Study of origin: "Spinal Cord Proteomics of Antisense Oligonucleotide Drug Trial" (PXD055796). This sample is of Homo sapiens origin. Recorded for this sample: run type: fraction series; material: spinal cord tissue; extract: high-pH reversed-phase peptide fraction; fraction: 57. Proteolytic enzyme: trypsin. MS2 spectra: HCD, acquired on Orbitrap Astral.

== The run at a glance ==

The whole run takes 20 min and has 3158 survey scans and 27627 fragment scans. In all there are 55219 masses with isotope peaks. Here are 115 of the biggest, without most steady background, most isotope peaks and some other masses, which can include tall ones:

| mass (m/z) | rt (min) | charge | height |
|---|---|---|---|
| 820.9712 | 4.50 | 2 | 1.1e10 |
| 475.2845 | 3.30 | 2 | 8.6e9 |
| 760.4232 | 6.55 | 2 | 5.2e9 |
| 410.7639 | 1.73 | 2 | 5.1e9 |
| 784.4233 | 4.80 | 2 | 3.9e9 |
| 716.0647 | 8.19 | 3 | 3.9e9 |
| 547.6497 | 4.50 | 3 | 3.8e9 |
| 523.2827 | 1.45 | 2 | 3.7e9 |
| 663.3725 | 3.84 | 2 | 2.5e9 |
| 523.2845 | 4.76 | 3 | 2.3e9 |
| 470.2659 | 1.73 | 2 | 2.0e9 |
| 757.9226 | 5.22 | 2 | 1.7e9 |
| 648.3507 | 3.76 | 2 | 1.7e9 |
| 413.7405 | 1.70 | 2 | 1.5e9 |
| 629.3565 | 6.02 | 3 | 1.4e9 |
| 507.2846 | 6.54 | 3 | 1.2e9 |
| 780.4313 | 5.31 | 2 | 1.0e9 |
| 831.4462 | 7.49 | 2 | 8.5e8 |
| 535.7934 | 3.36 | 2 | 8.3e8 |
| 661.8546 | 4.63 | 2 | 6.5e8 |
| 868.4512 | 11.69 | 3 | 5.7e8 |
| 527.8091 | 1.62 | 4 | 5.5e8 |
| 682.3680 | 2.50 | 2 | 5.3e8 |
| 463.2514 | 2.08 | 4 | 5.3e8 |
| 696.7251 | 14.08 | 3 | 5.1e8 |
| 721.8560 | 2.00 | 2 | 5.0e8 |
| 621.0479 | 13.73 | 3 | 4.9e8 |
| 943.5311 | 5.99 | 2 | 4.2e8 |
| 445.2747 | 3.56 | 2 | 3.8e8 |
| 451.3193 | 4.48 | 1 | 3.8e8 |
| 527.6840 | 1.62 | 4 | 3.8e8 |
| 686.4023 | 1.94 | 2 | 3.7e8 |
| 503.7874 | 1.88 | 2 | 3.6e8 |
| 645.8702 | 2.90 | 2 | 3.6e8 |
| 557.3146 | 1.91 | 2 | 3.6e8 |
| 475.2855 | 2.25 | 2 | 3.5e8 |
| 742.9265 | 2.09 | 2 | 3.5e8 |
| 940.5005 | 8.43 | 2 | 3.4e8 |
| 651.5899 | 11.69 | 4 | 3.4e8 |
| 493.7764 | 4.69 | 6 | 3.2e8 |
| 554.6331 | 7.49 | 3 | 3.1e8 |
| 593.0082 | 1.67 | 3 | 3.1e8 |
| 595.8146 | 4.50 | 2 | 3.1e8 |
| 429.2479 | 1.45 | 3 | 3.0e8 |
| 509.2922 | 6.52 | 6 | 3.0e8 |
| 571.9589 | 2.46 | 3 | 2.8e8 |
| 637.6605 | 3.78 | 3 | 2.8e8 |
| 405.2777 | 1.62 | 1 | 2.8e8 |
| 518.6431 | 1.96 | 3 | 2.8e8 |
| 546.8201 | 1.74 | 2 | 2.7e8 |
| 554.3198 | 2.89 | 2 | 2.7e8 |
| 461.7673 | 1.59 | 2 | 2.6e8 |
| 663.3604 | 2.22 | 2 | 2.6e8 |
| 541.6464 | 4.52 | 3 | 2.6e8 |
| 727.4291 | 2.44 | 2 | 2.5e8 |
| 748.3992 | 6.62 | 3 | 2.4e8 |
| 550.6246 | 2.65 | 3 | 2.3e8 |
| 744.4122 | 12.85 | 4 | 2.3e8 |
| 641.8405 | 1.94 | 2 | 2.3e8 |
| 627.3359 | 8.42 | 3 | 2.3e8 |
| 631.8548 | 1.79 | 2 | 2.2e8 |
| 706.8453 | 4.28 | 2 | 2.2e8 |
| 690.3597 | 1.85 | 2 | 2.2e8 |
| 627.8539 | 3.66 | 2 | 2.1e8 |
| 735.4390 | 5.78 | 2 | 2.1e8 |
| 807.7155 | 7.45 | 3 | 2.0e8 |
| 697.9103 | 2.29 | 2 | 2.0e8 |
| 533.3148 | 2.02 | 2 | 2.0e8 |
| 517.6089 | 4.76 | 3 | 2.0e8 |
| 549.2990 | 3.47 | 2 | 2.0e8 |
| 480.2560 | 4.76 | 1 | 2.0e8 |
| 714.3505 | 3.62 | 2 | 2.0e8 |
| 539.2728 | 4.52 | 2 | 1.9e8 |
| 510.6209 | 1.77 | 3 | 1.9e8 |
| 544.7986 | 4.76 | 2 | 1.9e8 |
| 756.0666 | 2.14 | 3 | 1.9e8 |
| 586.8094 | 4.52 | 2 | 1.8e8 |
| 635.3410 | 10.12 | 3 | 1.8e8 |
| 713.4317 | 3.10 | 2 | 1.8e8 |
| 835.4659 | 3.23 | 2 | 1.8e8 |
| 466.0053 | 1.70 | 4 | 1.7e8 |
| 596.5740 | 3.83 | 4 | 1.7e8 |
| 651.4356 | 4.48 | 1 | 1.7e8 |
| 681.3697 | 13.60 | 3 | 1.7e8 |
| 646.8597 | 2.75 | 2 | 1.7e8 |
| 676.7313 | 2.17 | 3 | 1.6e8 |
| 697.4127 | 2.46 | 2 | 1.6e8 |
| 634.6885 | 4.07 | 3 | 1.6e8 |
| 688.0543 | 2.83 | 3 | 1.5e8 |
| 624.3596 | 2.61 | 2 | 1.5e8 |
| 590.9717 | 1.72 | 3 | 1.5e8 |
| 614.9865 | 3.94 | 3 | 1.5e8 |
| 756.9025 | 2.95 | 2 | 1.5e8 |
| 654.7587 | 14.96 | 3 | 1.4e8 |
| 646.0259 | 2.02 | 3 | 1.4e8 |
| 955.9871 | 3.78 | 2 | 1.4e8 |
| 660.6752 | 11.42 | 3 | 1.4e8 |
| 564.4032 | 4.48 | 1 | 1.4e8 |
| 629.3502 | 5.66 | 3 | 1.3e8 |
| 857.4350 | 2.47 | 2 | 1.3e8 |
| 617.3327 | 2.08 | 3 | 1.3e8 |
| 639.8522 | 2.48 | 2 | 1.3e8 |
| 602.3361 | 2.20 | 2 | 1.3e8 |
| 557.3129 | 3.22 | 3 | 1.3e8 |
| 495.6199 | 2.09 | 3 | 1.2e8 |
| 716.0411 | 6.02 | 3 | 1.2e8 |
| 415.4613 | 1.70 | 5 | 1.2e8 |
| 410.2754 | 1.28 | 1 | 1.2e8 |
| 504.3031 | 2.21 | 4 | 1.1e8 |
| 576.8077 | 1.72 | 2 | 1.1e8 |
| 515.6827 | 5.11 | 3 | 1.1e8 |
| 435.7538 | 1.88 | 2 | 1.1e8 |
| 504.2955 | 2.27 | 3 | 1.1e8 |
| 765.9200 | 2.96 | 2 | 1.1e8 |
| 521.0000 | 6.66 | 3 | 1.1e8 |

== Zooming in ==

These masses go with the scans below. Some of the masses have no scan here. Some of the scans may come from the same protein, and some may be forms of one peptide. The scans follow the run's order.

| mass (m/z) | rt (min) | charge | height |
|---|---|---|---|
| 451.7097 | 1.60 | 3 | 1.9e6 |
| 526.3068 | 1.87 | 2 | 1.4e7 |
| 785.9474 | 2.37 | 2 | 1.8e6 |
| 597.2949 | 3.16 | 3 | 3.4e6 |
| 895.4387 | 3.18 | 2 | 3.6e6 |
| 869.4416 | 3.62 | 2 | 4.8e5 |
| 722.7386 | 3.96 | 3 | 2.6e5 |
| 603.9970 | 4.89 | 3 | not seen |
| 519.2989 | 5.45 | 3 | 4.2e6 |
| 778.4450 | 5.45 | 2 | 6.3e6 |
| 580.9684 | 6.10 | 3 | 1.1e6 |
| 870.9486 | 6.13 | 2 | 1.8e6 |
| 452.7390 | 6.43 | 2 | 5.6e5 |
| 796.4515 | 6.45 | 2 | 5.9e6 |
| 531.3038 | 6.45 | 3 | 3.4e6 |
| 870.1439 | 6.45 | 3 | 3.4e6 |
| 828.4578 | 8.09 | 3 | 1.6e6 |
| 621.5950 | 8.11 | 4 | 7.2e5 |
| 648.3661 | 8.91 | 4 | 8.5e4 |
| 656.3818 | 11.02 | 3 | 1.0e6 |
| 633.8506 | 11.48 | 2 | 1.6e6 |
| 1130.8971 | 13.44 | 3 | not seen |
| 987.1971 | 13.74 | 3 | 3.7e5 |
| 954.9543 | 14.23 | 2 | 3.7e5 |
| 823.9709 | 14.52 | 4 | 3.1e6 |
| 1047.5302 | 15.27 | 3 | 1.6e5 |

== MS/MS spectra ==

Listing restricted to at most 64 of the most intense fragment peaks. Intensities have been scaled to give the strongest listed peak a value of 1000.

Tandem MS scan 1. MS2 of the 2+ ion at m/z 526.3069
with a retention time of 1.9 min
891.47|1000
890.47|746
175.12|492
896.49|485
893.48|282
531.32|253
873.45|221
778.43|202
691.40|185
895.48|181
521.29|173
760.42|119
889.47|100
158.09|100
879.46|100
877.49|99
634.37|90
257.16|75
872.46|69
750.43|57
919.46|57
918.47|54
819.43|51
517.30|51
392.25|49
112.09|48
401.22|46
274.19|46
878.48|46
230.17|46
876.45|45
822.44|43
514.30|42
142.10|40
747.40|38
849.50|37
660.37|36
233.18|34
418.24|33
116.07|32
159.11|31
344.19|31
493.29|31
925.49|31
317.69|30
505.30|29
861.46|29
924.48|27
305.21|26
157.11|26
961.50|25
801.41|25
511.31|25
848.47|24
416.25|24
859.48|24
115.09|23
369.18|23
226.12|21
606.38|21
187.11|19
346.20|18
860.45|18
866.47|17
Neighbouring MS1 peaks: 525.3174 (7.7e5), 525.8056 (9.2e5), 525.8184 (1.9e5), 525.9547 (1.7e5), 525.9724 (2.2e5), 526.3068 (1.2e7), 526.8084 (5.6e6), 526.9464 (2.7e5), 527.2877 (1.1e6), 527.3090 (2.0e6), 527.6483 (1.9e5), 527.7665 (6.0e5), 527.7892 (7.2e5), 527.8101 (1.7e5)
Candidates:
#1 (+304.21)-SELGSVR | very strong, 99%
From: Plectin (PLEC, Q15149)
Identified fragments:
112.09 imm. R-17
157.11 y1-18
158.09 y1-17
175.12 y1
257.16 y2-17
274.19 y2
305.21 intact tag
344.19 y3-17
392.25 b1
401.22 y4-17
418.24 y4
493.29 a2
514.30 y5-17
517.30 precursor-18^2
521.29 b2
531.32 y5
606.38 a3
634.37 b3
660.37 y6
691.40 b4
750.43 a5
760.42 b5-18
778.43 b5
849.50 a6
859.48 b6-18
877.49 b6

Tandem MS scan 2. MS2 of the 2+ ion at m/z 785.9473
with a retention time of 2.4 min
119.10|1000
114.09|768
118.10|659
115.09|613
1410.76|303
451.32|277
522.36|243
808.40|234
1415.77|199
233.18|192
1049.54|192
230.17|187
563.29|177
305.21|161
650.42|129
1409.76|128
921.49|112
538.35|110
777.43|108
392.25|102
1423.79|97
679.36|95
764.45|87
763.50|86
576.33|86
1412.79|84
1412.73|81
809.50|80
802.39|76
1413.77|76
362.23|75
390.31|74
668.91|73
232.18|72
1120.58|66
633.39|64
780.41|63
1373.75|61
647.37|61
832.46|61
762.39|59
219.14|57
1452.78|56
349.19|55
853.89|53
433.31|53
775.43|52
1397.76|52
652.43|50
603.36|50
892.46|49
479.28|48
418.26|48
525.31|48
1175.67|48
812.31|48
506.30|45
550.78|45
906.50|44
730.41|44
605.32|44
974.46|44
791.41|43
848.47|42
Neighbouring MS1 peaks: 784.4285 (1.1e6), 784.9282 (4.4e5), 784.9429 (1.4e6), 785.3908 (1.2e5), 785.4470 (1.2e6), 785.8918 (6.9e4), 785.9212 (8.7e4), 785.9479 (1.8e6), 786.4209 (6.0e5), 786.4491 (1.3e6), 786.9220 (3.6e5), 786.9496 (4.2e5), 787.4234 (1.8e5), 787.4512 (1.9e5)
Candidates:
#1 (+304.21)-SSEAEIQAK(+304.21) | very strong, 99%
From: Plectin (PLEC, Q15149)
Identified fragments:
305.21 intact tag
392.25 b1
433.31 y1-18
451.32 y1
479.28 b2
522.36 y2
633.39 y3-17
650.42 y3
679.36 b4
763.50 y4
777.43 precursor-17^2
780.41 a5
808.40 b5
921.49 b6
1049.54 b7
1120.58 b8

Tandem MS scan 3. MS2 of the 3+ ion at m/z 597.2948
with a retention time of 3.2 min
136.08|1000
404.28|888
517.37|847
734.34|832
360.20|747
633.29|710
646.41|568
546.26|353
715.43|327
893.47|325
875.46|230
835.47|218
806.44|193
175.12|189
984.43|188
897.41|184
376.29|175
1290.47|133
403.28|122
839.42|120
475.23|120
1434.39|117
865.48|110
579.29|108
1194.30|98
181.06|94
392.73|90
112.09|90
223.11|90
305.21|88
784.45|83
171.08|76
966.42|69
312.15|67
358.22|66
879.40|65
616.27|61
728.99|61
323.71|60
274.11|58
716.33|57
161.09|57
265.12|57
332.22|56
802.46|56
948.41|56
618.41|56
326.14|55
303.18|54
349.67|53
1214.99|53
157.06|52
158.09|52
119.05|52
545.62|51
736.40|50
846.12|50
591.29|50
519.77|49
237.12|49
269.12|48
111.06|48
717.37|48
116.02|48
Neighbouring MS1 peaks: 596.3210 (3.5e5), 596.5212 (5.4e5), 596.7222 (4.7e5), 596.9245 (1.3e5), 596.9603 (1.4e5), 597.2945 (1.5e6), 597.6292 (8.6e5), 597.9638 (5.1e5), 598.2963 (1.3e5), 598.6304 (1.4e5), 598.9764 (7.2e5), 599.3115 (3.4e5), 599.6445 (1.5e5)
Candidates:
#1 (+304.21)-VIEC(+57.02)SYTSADGQR | very strong, 99%
From: 7-dehydrocholesterol reductase (DHCR7, Q9UBM7)
Identified fragments:
112.09 imm. R-17
136.08 imm. Y
158.09 y1-17
175.12 y1
237.12 int. YT-28
265.12 int. YT
303.18 y2
305.21 intact tag
360.20 y3
376.29 a1
404.28 b1
475.23 y4
517.37 b2
546.26 y5
591.29 precursor-18^3
616.27 y6-17
618.41 a3
633.29 y6
646.41 b3
716.33 y7-18
734.34 y7
806.44 b4
865.48 a5
875.46 b5-18
879.40 y8-18
893.47 b5
897.41 y8
966.42 y9-18
984.43 y9

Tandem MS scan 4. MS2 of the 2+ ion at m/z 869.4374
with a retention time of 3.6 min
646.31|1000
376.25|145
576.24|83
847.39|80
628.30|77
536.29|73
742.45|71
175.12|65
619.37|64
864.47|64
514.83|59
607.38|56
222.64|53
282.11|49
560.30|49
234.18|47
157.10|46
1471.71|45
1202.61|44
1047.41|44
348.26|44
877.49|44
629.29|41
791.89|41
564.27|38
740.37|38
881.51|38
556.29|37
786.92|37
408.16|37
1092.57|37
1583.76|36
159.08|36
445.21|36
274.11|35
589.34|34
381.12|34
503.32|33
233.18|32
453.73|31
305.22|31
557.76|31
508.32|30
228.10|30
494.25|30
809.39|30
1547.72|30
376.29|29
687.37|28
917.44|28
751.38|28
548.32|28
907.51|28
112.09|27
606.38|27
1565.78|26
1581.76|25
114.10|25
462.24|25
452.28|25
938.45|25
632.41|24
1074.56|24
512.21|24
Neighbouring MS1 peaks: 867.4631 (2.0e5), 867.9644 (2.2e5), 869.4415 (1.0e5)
Candidates:
#1 (+304.21)-AC(+57.02)TGGIIDPSTGER | weak, 40%
#2 something else | weak, 60%
From: Plectin (PLEC, Q15149), if the peptide is right
Identified fragments:
112.09 imm. R-17
159.08 int. TG
175.12 y1
305.22 intact tag
348.26 a1
376.25 b1
445.21 y4-17
494.25 y9^2
536.29 b2
628.30 y6-18
629.29 y6-17
646.31 y6
751.38 b5
864.47 b6
1074.56 b8-18
1092.57 b8
1202.61 y12

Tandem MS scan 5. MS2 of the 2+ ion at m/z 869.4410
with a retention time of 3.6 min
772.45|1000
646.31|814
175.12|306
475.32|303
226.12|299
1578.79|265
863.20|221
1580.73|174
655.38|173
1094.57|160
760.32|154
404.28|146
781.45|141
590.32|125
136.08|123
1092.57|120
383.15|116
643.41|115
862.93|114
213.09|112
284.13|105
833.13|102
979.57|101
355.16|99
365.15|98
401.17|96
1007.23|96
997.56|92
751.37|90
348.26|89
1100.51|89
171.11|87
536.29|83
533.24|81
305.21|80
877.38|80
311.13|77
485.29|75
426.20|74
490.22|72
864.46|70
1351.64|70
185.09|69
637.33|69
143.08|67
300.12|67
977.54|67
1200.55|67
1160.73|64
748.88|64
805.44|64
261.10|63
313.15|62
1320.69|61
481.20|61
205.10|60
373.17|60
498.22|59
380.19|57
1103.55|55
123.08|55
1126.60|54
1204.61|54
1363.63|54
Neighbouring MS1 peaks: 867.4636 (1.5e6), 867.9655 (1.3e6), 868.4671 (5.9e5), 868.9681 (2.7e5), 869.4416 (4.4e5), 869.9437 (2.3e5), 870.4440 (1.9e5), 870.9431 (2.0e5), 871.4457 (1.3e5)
Candidates:
#1 (+304.21)-AC(+57.02)TGGIIDPSTGER | very strong, 99%
From: Plectin (PLEC, Q15149)
Identified fragments:
175.12 y1
300.12 int. DPS
305.21 intact tag
348.26 a1
536.29 b2
637.33 b3
646.31 y6
751.37 b5
864.46 b6
977.54 b7
1092.57 b8

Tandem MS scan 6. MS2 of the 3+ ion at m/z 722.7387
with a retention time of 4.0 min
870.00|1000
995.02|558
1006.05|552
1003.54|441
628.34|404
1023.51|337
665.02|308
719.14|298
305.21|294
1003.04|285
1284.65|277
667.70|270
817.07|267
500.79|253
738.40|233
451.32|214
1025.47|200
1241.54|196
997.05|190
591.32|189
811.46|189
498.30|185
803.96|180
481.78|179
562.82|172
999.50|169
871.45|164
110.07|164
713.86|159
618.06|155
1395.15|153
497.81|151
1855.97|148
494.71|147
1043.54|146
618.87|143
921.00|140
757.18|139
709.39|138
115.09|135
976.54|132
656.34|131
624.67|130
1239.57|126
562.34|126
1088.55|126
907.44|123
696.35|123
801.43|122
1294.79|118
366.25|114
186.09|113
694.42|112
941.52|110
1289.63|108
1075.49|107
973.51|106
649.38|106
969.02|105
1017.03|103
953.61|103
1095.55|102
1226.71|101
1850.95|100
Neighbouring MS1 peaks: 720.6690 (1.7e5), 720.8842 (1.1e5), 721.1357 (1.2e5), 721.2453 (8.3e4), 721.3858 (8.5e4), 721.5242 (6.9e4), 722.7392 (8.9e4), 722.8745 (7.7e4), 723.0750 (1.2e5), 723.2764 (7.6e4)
Candidates:
#1 (+304.21)-K(+304.21)QEELQ(+0.98)QLEQQR | very weak, 30%
#2 something else | moderate, 70%
From: Plectin (PLEC, Q15149), if the peptide is right
Identified fragments:
305.21 intact tag
497.81 b3^2
562.34 b4^2
618.87 b5^2
656.34 y5-17
801.43 y6
803.96 b8^2
1043.54 y8

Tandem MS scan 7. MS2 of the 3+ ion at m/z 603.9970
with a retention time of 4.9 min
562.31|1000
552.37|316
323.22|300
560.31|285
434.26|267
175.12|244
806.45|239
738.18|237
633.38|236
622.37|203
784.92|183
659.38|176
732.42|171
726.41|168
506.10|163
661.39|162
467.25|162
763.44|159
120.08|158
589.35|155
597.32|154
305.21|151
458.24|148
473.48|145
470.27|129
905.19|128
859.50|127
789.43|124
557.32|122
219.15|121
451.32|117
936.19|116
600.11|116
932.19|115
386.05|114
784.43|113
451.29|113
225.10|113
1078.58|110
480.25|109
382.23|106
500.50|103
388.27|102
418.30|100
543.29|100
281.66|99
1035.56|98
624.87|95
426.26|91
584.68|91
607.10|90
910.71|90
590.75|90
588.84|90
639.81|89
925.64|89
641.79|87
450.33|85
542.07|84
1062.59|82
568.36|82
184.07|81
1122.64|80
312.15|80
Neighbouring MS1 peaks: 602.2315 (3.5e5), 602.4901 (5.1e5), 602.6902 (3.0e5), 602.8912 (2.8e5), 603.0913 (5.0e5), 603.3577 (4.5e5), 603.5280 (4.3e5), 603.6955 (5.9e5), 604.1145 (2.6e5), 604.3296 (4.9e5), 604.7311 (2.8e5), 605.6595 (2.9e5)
Candidates:
#1 (+304.21)-EQVANSAFVER(+0.98)VR | strong, 90%
From: Heat shock protein HSP 90-beta (HSP90AB1, P08238) (or a close relative)
Identified fragments:
120.08 imm. F
175.12 y1
305.21 intact tag
434.26 b1
543.29 y4-17
560.31 y4
562.31 b2
633.38 a3
659.38 y5
661.39 b3
732.42 b4
789.43 y6-17
806.45 y6

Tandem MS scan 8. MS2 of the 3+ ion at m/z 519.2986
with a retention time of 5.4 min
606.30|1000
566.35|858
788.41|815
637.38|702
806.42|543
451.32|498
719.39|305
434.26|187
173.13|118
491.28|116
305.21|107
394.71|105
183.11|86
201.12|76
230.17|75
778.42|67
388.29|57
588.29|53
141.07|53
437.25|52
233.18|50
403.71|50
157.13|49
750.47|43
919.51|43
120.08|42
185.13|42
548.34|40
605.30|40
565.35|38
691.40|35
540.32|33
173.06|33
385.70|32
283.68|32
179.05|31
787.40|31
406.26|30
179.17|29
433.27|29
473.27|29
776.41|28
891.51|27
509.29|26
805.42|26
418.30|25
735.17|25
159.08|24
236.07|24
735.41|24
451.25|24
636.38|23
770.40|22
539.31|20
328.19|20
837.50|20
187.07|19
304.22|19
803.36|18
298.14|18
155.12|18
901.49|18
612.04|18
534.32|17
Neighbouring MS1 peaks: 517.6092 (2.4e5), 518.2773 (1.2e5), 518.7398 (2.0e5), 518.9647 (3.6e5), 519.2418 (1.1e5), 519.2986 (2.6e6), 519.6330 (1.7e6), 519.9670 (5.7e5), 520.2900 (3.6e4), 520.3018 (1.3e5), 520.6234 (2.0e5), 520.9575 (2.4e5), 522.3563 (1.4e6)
Candidates:
#1 (+304.21)-EGDLSLADK(+304.21) | very strong, 99%
From: Protein AHNAK2 (AHNAK2, Q8IVF2)
Identified fragments:
157.13 int. LA-28
159.08 int. AD-28
173.06 int. GD
173.13 int. LS-28
183.11 int. LS-18
185.13 int. LA
187.07 int. AD
201.12 int. LS
283.68 y2^2
305.21 intact tag
406.26 a1
434.26 b1
451.32 y1
473.27 b2-18
491.28 b2
548.34 y2-18
566.35 y2
588.29 b3-18
606.30 b3
637.38 y3
691.40 a4
719.39 b4
750.47 y4
778.42 a5
788.41 b5-18
806.42 b5
837.50 y5
891.51 a6
901.49 b6-18
919.51 b6

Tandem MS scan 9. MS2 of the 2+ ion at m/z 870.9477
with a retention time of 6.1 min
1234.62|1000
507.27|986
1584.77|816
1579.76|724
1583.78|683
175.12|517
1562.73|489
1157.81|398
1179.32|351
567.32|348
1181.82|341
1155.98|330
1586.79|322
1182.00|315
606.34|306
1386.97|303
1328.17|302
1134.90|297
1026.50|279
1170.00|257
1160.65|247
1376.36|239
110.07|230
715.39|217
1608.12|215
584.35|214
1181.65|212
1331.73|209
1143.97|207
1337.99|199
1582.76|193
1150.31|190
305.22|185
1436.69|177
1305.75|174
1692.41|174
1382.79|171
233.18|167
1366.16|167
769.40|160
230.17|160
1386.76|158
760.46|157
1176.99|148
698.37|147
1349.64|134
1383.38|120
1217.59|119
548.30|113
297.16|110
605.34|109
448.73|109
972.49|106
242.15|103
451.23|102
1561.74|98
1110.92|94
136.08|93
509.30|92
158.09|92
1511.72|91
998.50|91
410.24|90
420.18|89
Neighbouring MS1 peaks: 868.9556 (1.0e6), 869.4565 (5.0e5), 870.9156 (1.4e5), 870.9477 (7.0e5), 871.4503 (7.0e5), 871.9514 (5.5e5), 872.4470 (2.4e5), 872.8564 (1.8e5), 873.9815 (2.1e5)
Candidates:
#1 (+304.21)-SDVYQEMPAQLR | very strong, 99%
From: 2-oxoisovalerate dehydrogenase subunit alpha, mitochondrial (BCKDHA, P12694)
Identified fragments:
136.08 imm. Y
158.09 y1-17
175.12 y1
410.24 int. PAQL
507.27 b2
567.32 y5-17
584.35 y5
606.34 b3
698.37 y6-17
715.39 y6
769.40 b4
972.49 y8
1026.50 b6
1217.59 y10-17
1234.62 y10
1349.64 y11
1436.69 b10-17

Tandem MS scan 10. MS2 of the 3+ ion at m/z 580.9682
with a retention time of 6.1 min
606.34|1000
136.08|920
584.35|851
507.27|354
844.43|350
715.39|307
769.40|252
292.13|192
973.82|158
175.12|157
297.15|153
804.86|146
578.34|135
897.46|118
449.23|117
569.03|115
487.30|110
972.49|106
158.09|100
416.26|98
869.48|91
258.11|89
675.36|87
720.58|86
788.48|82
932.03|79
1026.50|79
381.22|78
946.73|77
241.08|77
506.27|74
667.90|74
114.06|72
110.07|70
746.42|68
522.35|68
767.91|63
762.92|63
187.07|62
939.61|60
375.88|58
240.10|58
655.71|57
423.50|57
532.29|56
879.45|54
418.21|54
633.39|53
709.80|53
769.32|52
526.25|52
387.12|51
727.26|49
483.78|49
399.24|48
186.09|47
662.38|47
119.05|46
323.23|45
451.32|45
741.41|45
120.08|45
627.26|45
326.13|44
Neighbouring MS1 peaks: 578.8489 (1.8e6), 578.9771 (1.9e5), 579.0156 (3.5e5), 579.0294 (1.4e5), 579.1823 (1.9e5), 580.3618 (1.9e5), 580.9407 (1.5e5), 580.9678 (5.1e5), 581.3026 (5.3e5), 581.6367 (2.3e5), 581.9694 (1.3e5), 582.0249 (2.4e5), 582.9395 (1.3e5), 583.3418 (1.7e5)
The same neutral mass as scan 9, in a different charge state and at about the same time. The peaks in common include that scan's b2, b3, b4, b6, y1, y5, y6 and y8.
Candidates:
#1 (+304.21)-SDVYQEMPAQLR | very strong, 99%
From: 2-oxoisovalerate dehydrogenase subunit alpha, mitochondrial (BCKDHA, P12694)
Identified fragments:
136.08 imm. Y
158.09 y1-17
175.12 y1
240.10 int. QE-18
258.11 int. QE
292.13 int. YQ
297.15 int. PAQ
399.24 y3-17
416.26 y3
487.30 y4
507.27 b2
578.34 a3
584.35 y5
606.34 b3
715.39 y6
741.41 a4
769.40 b4
844.43 y7
879.45 b5-18
897.46 b5
972.49 y8
1026.50 b6

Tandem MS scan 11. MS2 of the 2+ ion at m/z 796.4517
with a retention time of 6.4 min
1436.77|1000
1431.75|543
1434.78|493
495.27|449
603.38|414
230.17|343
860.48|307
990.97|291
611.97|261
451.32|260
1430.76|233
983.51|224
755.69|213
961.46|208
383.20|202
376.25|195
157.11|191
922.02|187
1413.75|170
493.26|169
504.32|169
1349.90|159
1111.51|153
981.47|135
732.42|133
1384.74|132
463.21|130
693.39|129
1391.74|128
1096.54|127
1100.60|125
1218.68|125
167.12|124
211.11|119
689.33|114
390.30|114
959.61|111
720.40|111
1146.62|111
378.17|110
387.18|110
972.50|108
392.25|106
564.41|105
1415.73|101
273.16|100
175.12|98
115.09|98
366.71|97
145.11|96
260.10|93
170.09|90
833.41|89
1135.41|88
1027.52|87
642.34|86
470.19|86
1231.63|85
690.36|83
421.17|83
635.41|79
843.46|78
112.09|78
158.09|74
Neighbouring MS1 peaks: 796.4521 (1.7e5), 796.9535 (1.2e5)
Candidates:
#1 (+304.21)-AQVEQELTTLR | very strong, 99%
From: Plectin (PLEC, Q15149)
Identified fragments:
112.09 imm. R-17
157.11 y1-18
158.09 y1-17
175.12 y1
366.71 y6^2
376.25 b1
495.27 y8^2
504.32 b2
603.38 b3
732.42 b4
843.46 b5-17
860.48 b5
972.50 b6-17

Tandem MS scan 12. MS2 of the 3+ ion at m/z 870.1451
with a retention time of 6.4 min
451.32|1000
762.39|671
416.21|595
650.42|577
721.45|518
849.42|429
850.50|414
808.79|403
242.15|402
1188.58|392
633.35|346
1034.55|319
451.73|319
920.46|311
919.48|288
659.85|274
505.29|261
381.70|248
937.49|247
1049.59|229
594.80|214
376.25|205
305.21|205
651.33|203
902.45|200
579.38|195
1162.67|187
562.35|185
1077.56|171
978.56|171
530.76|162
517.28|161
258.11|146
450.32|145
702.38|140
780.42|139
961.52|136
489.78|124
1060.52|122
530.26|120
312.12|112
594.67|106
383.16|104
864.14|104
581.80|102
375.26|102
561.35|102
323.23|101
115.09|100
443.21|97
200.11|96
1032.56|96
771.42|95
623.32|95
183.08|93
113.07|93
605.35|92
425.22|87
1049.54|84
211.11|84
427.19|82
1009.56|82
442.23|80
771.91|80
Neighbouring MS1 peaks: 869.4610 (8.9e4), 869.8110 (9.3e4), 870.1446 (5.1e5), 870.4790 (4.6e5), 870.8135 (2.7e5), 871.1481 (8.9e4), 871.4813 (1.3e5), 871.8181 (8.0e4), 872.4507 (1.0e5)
Candidates:
#1 (+304.21)-AEQESAR(+0.98)QLQLAQEAAQK(+304.21) | strong, 90%
From: Plectin (PLEC, Q15149)
Identified fragments:
242.15 int. QL
258.11 int. EQ
305.21 intact tag
376.25 b1
442.23 int. LAQE
451.32 y1
489.78 y6^2
505.29 b2
530.76 b7-17^2
562.35 y2-17
579.38 y2
594.80 b8-17^2
605.35 a3
633.35 b3
650.42 y3
651.33 b9-17^2
659.85 b9^2
721.45 y4
762.39 b4
771.42 b11-18^2
771.91 b11-17^2
780.42 b11^2
849.42 b5
850.50 y5
864.14 precursor-18^3
902.45 b6-18
920.46 b6
961.52 y6-17
978.56 y6
1032.56 y7-17
1049.59 y7
1060.52 b7-17
1077.56 b7
1162.67 y8
1188.58 b8-17

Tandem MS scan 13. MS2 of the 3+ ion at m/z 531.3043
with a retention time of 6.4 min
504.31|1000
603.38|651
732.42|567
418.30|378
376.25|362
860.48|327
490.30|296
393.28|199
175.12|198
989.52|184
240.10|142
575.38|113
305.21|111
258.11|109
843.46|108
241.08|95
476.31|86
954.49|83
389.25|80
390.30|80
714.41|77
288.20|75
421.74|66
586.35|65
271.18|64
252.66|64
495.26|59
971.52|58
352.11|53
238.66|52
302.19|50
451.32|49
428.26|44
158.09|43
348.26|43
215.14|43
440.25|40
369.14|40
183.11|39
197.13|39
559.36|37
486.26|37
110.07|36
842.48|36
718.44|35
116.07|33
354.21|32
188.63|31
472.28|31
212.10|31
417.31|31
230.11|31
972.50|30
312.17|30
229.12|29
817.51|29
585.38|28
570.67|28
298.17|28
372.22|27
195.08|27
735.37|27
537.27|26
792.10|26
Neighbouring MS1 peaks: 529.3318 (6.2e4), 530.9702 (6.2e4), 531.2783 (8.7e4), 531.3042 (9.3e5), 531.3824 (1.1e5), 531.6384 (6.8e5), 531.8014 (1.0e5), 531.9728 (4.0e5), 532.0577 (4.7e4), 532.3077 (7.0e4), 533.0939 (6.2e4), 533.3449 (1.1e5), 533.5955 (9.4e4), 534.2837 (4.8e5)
Same neutral mass as scan 11, at another charge and at about the same time. Shared peaks include scan 11's b1, b2, b3, b4, b5, y1 and y8^2.
Candidates:
#1 (+304.21)-AQVEQELTTLR | very strong, 99%
From: Plectin (PLEC, Q15149)
Identified fragments:
158.09 y1-17
175.12 y1
215.14 int. LT
229.12 int. VE
230.11 int. EQ-28
240.10 int. EQ-18
258.11 int. EQ
271.18 y2-17
288.20 y2
302.19 y5^2
305.21 intact tag
348.26 a1
372.22 y3-17
376.25 b1
389.25 y3
421.74 y7-18^2
472.28 y4-18
476.31 a2
486.26 y8-18^2
490.30 y4
495.26 y8^2
504.31 b2
575.38 a3
586.35 b3-17
603.38 b3
714.41 b4-18
732.42 b4
842.48 b5-18
843.46 b5-17
860.48 b5
971.52 b6-18
972.50 b6-17
989.52 b6

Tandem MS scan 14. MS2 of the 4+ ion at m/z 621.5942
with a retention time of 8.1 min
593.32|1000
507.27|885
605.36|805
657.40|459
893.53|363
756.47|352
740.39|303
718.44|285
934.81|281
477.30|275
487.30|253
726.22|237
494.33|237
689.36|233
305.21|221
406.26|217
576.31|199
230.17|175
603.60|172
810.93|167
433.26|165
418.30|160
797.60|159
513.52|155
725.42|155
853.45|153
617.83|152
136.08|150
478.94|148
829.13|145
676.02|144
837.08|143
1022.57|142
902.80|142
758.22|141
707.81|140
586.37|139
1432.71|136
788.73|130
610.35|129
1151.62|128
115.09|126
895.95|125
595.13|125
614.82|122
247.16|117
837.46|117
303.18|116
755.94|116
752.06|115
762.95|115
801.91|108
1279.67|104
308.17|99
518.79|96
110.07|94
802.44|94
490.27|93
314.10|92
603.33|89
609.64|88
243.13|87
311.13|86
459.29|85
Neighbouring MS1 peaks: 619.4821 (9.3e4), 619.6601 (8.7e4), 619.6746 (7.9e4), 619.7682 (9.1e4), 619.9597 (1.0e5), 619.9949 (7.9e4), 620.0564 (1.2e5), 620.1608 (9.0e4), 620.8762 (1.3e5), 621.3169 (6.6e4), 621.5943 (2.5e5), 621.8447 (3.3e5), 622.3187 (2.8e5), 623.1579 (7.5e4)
Candidates:
#1 (+304.21)-TAQLERSLQ(+0.98)EEHVAVAQLR | weak, 50%
#2 (+304.21)-TAQLERSLQEEHVAVAQLR picked at isotope +1 | weak, 40%
The 1 Da shift has two readings: isotope or deamidation.
From: Plectin (PLEC, Q15149)
Identified fragments for the leading candidate:
110.07 imm. H
305.21 intact tag
308.17 int. HVA
406.26 b1
459.29 b2-18
477.30 b2
487.30 y4
576.31 y10^2
586.37 y5
605.36 b3
657.40 y6
718.44 b4
756.47 y7
893.53 y8
1022.57 y9
1151.62 y10

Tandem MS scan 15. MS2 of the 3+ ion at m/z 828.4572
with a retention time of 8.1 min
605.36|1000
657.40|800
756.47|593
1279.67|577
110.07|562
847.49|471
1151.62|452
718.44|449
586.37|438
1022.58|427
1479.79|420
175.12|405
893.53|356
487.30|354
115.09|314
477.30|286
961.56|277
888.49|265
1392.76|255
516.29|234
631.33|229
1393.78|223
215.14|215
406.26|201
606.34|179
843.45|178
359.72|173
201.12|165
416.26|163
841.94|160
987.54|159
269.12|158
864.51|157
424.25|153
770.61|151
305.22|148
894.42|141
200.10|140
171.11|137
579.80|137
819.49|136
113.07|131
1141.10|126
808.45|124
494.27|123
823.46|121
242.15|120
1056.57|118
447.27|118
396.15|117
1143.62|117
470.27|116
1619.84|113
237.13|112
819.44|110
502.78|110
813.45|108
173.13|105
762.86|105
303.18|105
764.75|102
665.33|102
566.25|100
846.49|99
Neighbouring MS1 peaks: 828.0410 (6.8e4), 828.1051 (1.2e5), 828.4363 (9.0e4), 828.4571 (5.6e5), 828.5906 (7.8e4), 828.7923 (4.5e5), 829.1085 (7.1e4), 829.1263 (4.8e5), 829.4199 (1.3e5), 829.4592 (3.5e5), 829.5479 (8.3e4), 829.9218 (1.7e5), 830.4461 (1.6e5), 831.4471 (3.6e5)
Candidates:
#1 (+304.21)-TAQLER(+0.98)SLQEEHVAVAQLR | strong, 90%
From: Plectin (PLEC, Q15149)
Identified fragments:
110.07 imm. H
171.11 int. VA
173.13 int. SL-28
175.12 y1
200.10 int. AQ
201.12 int. SL
237.13 int. HV
242.15 int. QL
305.22 intact tag
396.15 int. EEH
406.26 b1
416.26 y3
447.27 y8^2
470.27 y4-17
477.30 b2
487.30 y4
494.27 b6-17^2
502.78 b6^2
586.37 y5
605.36 b3
631.33 y11-18^2
657.40 y6
718.44 b4
756.47 y7
819.49 a5
847.49 b5
893.53 y8
987.54 b6-17
1022.58 y9
1151.62 y10
1279.67 y11
1392.76 y12
1479.79 y13
1619.84 y14-17

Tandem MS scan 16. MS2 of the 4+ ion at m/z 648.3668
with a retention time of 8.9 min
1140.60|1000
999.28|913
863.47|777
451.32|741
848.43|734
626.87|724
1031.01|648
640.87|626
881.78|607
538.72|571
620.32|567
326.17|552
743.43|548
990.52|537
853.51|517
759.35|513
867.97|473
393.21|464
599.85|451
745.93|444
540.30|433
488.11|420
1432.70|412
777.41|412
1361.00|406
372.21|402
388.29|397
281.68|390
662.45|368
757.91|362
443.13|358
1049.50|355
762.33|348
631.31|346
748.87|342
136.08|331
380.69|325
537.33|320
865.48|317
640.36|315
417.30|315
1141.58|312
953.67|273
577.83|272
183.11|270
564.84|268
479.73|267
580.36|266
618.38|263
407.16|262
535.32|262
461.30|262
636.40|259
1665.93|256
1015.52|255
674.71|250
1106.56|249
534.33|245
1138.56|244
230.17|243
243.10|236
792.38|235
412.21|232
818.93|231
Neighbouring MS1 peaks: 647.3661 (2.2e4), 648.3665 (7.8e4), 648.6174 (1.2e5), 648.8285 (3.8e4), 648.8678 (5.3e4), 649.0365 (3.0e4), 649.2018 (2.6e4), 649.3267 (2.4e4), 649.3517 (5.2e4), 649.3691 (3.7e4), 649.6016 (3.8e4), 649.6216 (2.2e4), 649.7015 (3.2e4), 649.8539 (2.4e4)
Candidates:
#1 (+304.21)-EADEVK(+304.21)PLDELYEK(+304.21) | very strong, 99%
From: Sodium channel protein type 8 subunit alpha (SCN8A, Q9UQD0)
Identified fragments:
136.08 imm. Y
281.68 y2-18^2
326.17 int. PLD
372.21 y3^2
451.32 y1
580.36 y2
620.32 b3
640.87 b6^2
743.43 y3
745.93 b8^2
848.43 b5
867.97 b10^2

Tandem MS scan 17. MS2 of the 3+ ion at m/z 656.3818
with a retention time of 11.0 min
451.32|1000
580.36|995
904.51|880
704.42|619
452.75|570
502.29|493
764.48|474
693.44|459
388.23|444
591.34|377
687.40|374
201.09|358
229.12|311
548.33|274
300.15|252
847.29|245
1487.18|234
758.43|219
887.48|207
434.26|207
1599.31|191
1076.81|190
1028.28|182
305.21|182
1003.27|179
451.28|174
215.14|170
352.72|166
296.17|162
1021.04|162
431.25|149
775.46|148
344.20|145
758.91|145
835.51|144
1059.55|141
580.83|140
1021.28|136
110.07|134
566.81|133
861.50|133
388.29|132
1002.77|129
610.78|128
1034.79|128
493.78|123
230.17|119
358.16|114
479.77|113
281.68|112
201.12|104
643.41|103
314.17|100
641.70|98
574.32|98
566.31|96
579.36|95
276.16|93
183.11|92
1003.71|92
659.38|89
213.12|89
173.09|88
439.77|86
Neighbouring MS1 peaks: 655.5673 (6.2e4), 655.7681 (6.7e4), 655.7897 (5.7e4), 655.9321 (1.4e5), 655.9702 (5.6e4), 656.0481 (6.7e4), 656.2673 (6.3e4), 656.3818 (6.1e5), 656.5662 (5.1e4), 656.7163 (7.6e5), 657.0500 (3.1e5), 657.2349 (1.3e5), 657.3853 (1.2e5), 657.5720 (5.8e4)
Candidates:
#1 (+304.21)-ER(+0.98)LAEVEAALEK(+304.21) | strong, 85%
#2 something else | very weak, 15%
From: Plectin (PLEC, Q15149)
Identified fragments:
173.09 int. AE-28
201.09 int. AE
201.12 int. EV-28
229.12 int. EV
281.68 y2-18^2
296.17 b2^2
300.15 int. AEV
305.21 intact tag
314.17 int. LAE
344.20 b3-17^2
352.72 b3^2
358.16 int. EVE
388.23 b4^2
434.26 b1
451.32 y1
452.75 b5^2
493.78 b6-17^2
502.29 b6^2
566.81 b7^2
574.32 b2-17
580.36 y2
591.34 b2
687.40 b3-17
693.44 y3
704.42 b3
758.43 b4-17
758.91 b11^2
764.48 y4
775.46 b4
835.51 y5
887.48 b5-17
904.51 b5

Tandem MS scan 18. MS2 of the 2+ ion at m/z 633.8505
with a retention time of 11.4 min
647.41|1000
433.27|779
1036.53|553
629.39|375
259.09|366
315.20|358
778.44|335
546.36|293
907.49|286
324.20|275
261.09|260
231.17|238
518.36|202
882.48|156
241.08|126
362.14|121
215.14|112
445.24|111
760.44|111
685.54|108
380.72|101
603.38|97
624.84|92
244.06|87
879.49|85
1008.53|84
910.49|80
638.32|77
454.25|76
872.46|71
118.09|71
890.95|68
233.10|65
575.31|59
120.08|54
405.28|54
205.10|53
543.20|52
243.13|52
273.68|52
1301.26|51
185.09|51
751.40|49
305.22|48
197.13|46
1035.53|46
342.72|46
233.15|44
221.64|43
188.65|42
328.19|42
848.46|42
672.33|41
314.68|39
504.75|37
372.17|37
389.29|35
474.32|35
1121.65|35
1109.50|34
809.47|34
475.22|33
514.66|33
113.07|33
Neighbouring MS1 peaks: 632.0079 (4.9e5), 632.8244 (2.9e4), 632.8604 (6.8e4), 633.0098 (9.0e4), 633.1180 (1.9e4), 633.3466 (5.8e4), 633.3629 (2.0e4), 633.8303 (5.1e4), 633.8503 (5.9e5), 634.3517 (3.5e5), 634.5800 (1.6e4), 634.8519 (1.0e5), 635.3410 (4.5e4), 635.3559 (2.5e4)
Candidates:
#1 (+304.21)-QITMEELV | very strong, 99%
From: Plectin (PLEC, Q15149)
Identified fragments:
118.09 y1
197.13 int. IT-18
205.10 int. TM-28
215.14 int. IT
231.17 y2
233.10 int. TM
241.08 int. EE-18
243.13 int. EL
259.09 int. EE
261.09 int. ME
362.14 int. TME
372.17 int. EEL
405.28 a1
433.27 b1
475.22 int. ITME
518.36 a2
546.36 b2
624.84 precursor-18^2
629.39 b3-18
647.41 b3
760.44 b4-18
778.44 b4
879.49 a5
907.49 b5
1008.53 a6
1036.53 b6

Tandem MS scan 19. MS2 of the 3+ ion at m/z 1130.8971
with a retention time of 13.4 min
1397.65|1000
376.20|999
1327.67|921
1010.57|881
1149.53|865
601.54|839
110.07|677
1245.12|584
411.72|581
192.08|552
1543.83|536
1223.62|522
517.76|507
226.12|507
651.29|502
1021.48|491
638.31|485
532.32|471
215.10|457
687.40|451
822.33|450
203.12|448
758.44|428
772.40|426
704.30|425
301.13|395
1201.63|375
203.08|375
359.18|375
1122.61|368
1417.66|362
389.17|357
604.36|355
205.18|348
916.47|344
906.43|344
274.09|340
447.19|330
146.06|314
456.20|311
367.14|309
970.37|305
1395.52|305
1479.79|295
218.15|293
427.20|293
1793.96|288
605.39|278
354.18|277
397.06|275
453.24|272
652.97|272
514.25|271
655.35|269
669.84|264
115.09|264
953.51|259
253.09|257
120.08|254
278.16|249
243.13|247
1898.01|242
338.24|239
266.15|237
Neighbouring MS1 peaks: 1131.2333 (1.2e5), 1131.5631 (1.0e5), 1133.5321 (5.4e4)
Candidates:
#1 (+304.21)-AEVM(+15.99)APDVEVSLPSVETDVQAPGSMLDGAR | weak, 60%
#2 (+304.21)-C(+57.02)SGC(+57.02)C(+57.02)NNRNVQC(+57.02)RPTQVQLRPVQVR | very weak, 10%
#3 something else | very weak, 30%
Different peptides fit this precursor.
From: Protein AHNAK2 (AHNAK2, Q8IVF2), if the peptide is right
Identified fragments for the leading candidate:
266.15 y5^2
604.36 b3
687.40 b4-64
758.44 b5-64
906.43 y18-18^2
1417.66 y14
1543.83 b12-18

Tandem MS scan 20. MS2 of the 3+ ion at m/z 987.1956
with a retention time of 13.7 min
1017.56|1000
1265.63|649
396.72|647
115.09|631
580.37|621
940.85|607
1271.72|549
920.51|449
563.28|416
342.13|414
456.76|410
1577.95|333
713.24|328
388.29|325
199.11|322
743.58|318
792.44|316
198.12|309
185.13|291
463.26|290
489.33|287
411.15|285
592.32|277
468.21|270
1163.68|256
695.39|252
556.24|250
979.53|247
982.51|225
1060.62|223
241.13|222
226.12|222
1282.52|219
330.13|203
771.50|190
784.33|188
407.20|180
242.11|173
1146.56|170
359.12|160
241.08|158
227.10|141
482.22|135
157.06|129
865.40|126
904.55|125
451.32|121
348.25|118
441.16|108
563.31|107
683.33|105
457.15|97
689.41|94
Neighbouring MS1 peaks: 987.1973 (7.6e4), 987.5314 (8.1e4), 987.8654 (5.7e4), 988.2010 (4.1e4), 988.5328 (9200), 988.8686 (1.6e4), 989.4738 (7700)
Candidates:
#1 (+304.21)-DLGVTRLLDPEDVDVPQPDEK(+304.21) picked at isotope +1 | weak, 60%
#2 (+304.21)-DLGVTRLLDPEDVDVPQ(+0.98)PDEK(+304.21) | very weak, 10%
#3 something else | very weak, 30%
The 1 Da shift has two readings: isotope or deamidation.
From: Plectin (PLEC, Q15149), if the peptide is right
Identified fragments for the leading candidate:
330.13 int. DVD
342.13 int. DPE
396.72 y4^2
451.32 y1
457.15 int. DPED
580.37 y2
689.41 b4
695.39 y3
792.44 y4
920.51 y5
1017.56 y6

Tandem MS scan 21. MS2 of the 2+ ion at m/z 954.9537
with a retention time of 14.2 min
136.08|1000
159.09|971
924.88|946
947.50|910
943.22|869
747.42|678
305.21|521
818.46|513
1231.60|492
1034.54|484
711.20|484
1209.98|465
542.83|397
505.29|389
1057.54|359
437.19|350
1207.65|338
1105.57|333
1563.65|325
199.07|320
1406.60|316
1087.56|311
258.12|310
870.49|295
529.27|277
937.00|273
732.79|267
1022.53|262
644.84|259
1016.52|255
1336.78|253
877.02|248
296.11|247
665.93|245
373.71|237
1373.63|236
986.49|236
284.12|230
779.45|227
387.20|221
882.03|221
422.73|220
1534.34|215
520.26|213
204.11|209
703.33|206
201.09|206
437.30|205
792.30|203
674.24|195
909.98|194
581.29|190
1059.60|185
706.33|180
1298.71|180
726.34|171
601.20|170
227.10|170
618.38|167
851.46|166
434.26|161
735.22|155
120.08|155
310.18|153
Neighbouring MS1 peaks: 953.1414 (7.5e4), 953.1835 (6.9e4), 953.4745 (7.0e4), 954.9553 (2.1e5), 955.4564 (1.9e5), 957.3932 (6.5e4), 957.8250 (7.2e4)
Candidates:
#1 (+304.21)-EALEAESAWC(+57.02)YLY | very strong, 99%
From: Plectin (PLEC, Q15149)
Identified fragments:
136.08 imm. Y
159.09 imm. W
305.21 intact tag
434.26 b1
505.29 b2
618.38 b3
747.42 b4
818.46 b5
947.50 b6
1016.52 b7-18
1034.54 b7
1087.56 b8-18
1105.57 b8

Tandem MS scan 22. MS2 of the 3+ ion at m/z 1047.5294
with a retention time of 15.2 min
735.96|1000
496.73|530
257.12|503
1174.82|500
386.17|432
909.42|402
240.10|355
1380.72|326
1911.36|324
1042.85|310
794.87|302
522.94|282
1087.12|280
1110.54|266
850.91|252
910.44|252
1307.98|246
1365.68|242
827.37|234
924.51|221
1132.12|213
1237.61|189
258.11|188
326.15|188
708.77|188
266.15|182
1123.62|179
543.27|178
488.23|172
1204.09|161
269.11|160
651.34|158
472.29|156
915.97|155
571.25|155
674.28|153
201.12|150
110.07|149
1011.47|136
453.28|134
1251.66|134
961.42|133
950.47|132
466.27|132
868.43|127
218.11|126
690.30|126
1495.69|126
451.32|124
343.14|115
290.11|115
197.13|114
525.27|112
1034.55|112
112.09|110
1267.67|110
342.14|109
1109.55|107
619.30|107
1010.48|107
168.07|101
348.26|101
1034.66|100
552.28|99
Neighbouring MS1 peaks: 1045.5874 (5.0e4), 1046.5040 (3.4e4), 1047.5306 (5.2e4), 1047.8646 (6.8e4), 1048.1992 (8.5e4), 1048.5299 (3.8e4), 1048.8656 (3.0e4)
Candidates:
#1 (+304.21)-SEEMQTVQQEQLLQETQALQQSFL | weak, 60%
#2 something else | weak, 40%
From: Plectin (PLEC, Q15149), if the peptide is right
Identified fragments:
909.42 b5
1010.48 b6
1109.55 b7
1237.61 b8
1365.68 b9

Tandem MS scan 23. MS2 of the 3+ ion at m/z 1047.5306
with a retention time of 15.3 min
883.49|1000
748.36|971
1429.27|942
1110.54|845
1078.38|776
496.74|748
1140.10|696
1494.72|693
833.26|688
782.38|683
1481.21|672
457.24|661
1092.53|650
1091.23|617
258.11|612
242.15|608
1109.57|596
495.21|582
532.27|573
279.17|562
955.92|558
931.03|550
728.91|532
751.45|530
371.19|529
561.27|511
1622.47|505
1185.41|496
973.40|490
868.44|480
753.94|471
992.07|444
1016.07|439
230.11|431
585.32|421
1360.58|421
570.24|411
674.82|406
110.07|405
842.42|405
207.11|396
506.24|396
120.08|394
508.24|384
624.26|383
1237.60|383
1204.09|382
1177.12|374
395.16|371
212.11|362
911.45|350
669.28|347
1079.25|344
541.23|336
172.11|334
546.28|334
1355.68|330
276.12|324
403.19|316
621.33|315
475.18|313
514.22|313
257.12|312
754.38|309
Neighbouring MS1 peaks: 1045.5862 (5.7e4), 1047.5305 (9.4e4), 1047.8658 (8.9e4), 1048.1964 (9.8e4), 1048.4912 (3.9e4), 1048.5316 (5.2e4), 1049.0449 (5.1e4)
Candidates:
#1 (+304.21)-SEEMQTVQQEQLLQETQALQQSFL | weak, 55%
#2 something else | weak, 45%
From: Plectin (PLEC, Q15149), if the peptide is right
Identified fragments:
120.08 imm. F
279.17 y2
1092.53 b7-17
1109.57 b7
1237.60 b8
1494.72 b10

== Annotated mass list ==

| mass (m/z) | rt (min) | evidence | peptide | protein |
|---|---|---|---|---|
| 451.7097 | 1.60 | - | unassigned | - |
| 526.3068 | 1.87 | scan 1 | (+304.21)-SELGSVR | PLEC |
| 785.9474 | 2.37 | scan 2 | (+304.21)-SSEAEIQAK(+304.21) | PLEC |
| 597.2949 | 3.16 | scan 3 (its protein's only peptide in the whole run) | (+304.21)-VIEC(+57.02)SYTSADGQR | DHCR7 (rests on one peptide) |
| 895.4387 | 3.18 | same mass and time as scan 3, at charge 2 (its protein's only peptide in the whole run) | (+304.21)-VIEC(+57.02)SYTSADGQR | DHCR7 (rests on one peptide) |
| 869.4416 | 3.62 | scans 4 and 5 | (+304.21)-AC(+57.02)TGGIIDPSTGER | PLEC |
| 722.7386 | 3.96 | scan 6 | (+304.21)-K(+304.21)QEELQ(+0.98)QLEQQR (only a guess) | PLEC, if the peptide is right |
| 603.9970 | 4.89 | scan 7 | (+304.21)-EQVANSAFVER(+0.98)VR | HSP90AB1 (or a close relative) |
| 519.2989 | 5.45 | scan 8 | (+304.21)-EGDLSLADK(+304.21) | AHNAK2 |
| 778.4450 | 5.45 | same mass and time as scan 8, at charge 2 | (+304.21)-EGDLSLADK(+304.21) | AHNAK2 |
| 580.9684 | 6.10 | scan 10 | (+304.21)-SDVYQEMPAQLR | BCKDHA |
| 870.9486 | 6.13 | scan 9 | (+304.21)-SDVYQEMPAQLR | BCKDHA |
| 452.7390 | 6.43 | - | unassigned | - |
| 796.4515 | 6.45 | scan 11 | (+304.21)-AQVEQELTTLR | PLEC |
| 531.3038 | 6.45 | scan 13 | (+304.21)-AQVEQELTTLR | PLEC |
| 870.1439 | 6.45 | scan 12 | (+304.21)-AEQESAR(+0.98)QLQLAQEAAQK(+304.21) | PLEC |
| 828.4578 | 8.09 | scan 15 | (+304.21)-TAQLER(+0.98)SLQEEHVAVAQLR | PLEC |
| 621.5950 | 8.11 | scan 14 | (+304.21)-TAQLERSLQ(+0.98)EEHVAVAQLR (uncertain) | PLEC |
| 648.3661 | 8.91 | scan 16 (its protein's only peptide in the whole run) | (+304.21)-EADEVK(+304.21)PLDELYEK(+304.21) | SCN8A (rests on one peptide) |
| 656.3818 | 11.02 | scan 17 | (+304.21)-ER(+0.98)LAEVEAALEK(+304.21) | PLEC |
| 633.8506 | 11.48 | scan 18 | (+304.21)-QITMEELV | PLEC |
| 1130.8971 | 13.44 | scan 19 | (+304.21)-AEVM(+15.99)APDVEVSLPSVETDVQAPGSMLDGAR (uncertain) | AHNAK2, if the peptide is right |
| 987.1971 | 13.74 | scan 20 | (+304.21)-DLGVTRLLDPEDVDVPQPDEK(+304.21) picked at isotope +1 (uncertain) | PLEC, if the peptide is right |
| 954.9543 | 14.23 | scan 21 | (+304.21)-EALEAESAWC(+57.02)YLY | PLEC |
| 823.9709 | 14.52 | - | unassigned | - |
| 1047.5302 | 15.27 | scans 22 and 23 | (+304.21)-SEEMQTVQQEQLLQETQALQQSFL (uncertain) | PLEC, if the peptide is right |

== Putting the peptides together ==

- Scans 1, 2, 5, 11, 12, 13, 14, 15, 17, 18 and 21: 9 peptides of Plectin (PLEC, Q15149). These scans cover residues 1497-1508, 1565-1573, 1726-1744, 2165-2182, 2319-2329, 3479-3485, 3812-3824, 4028-4035 and 4453-4466 of its 4684 residues. Scans 4, 6, 20, 22 and 23 may belong here too.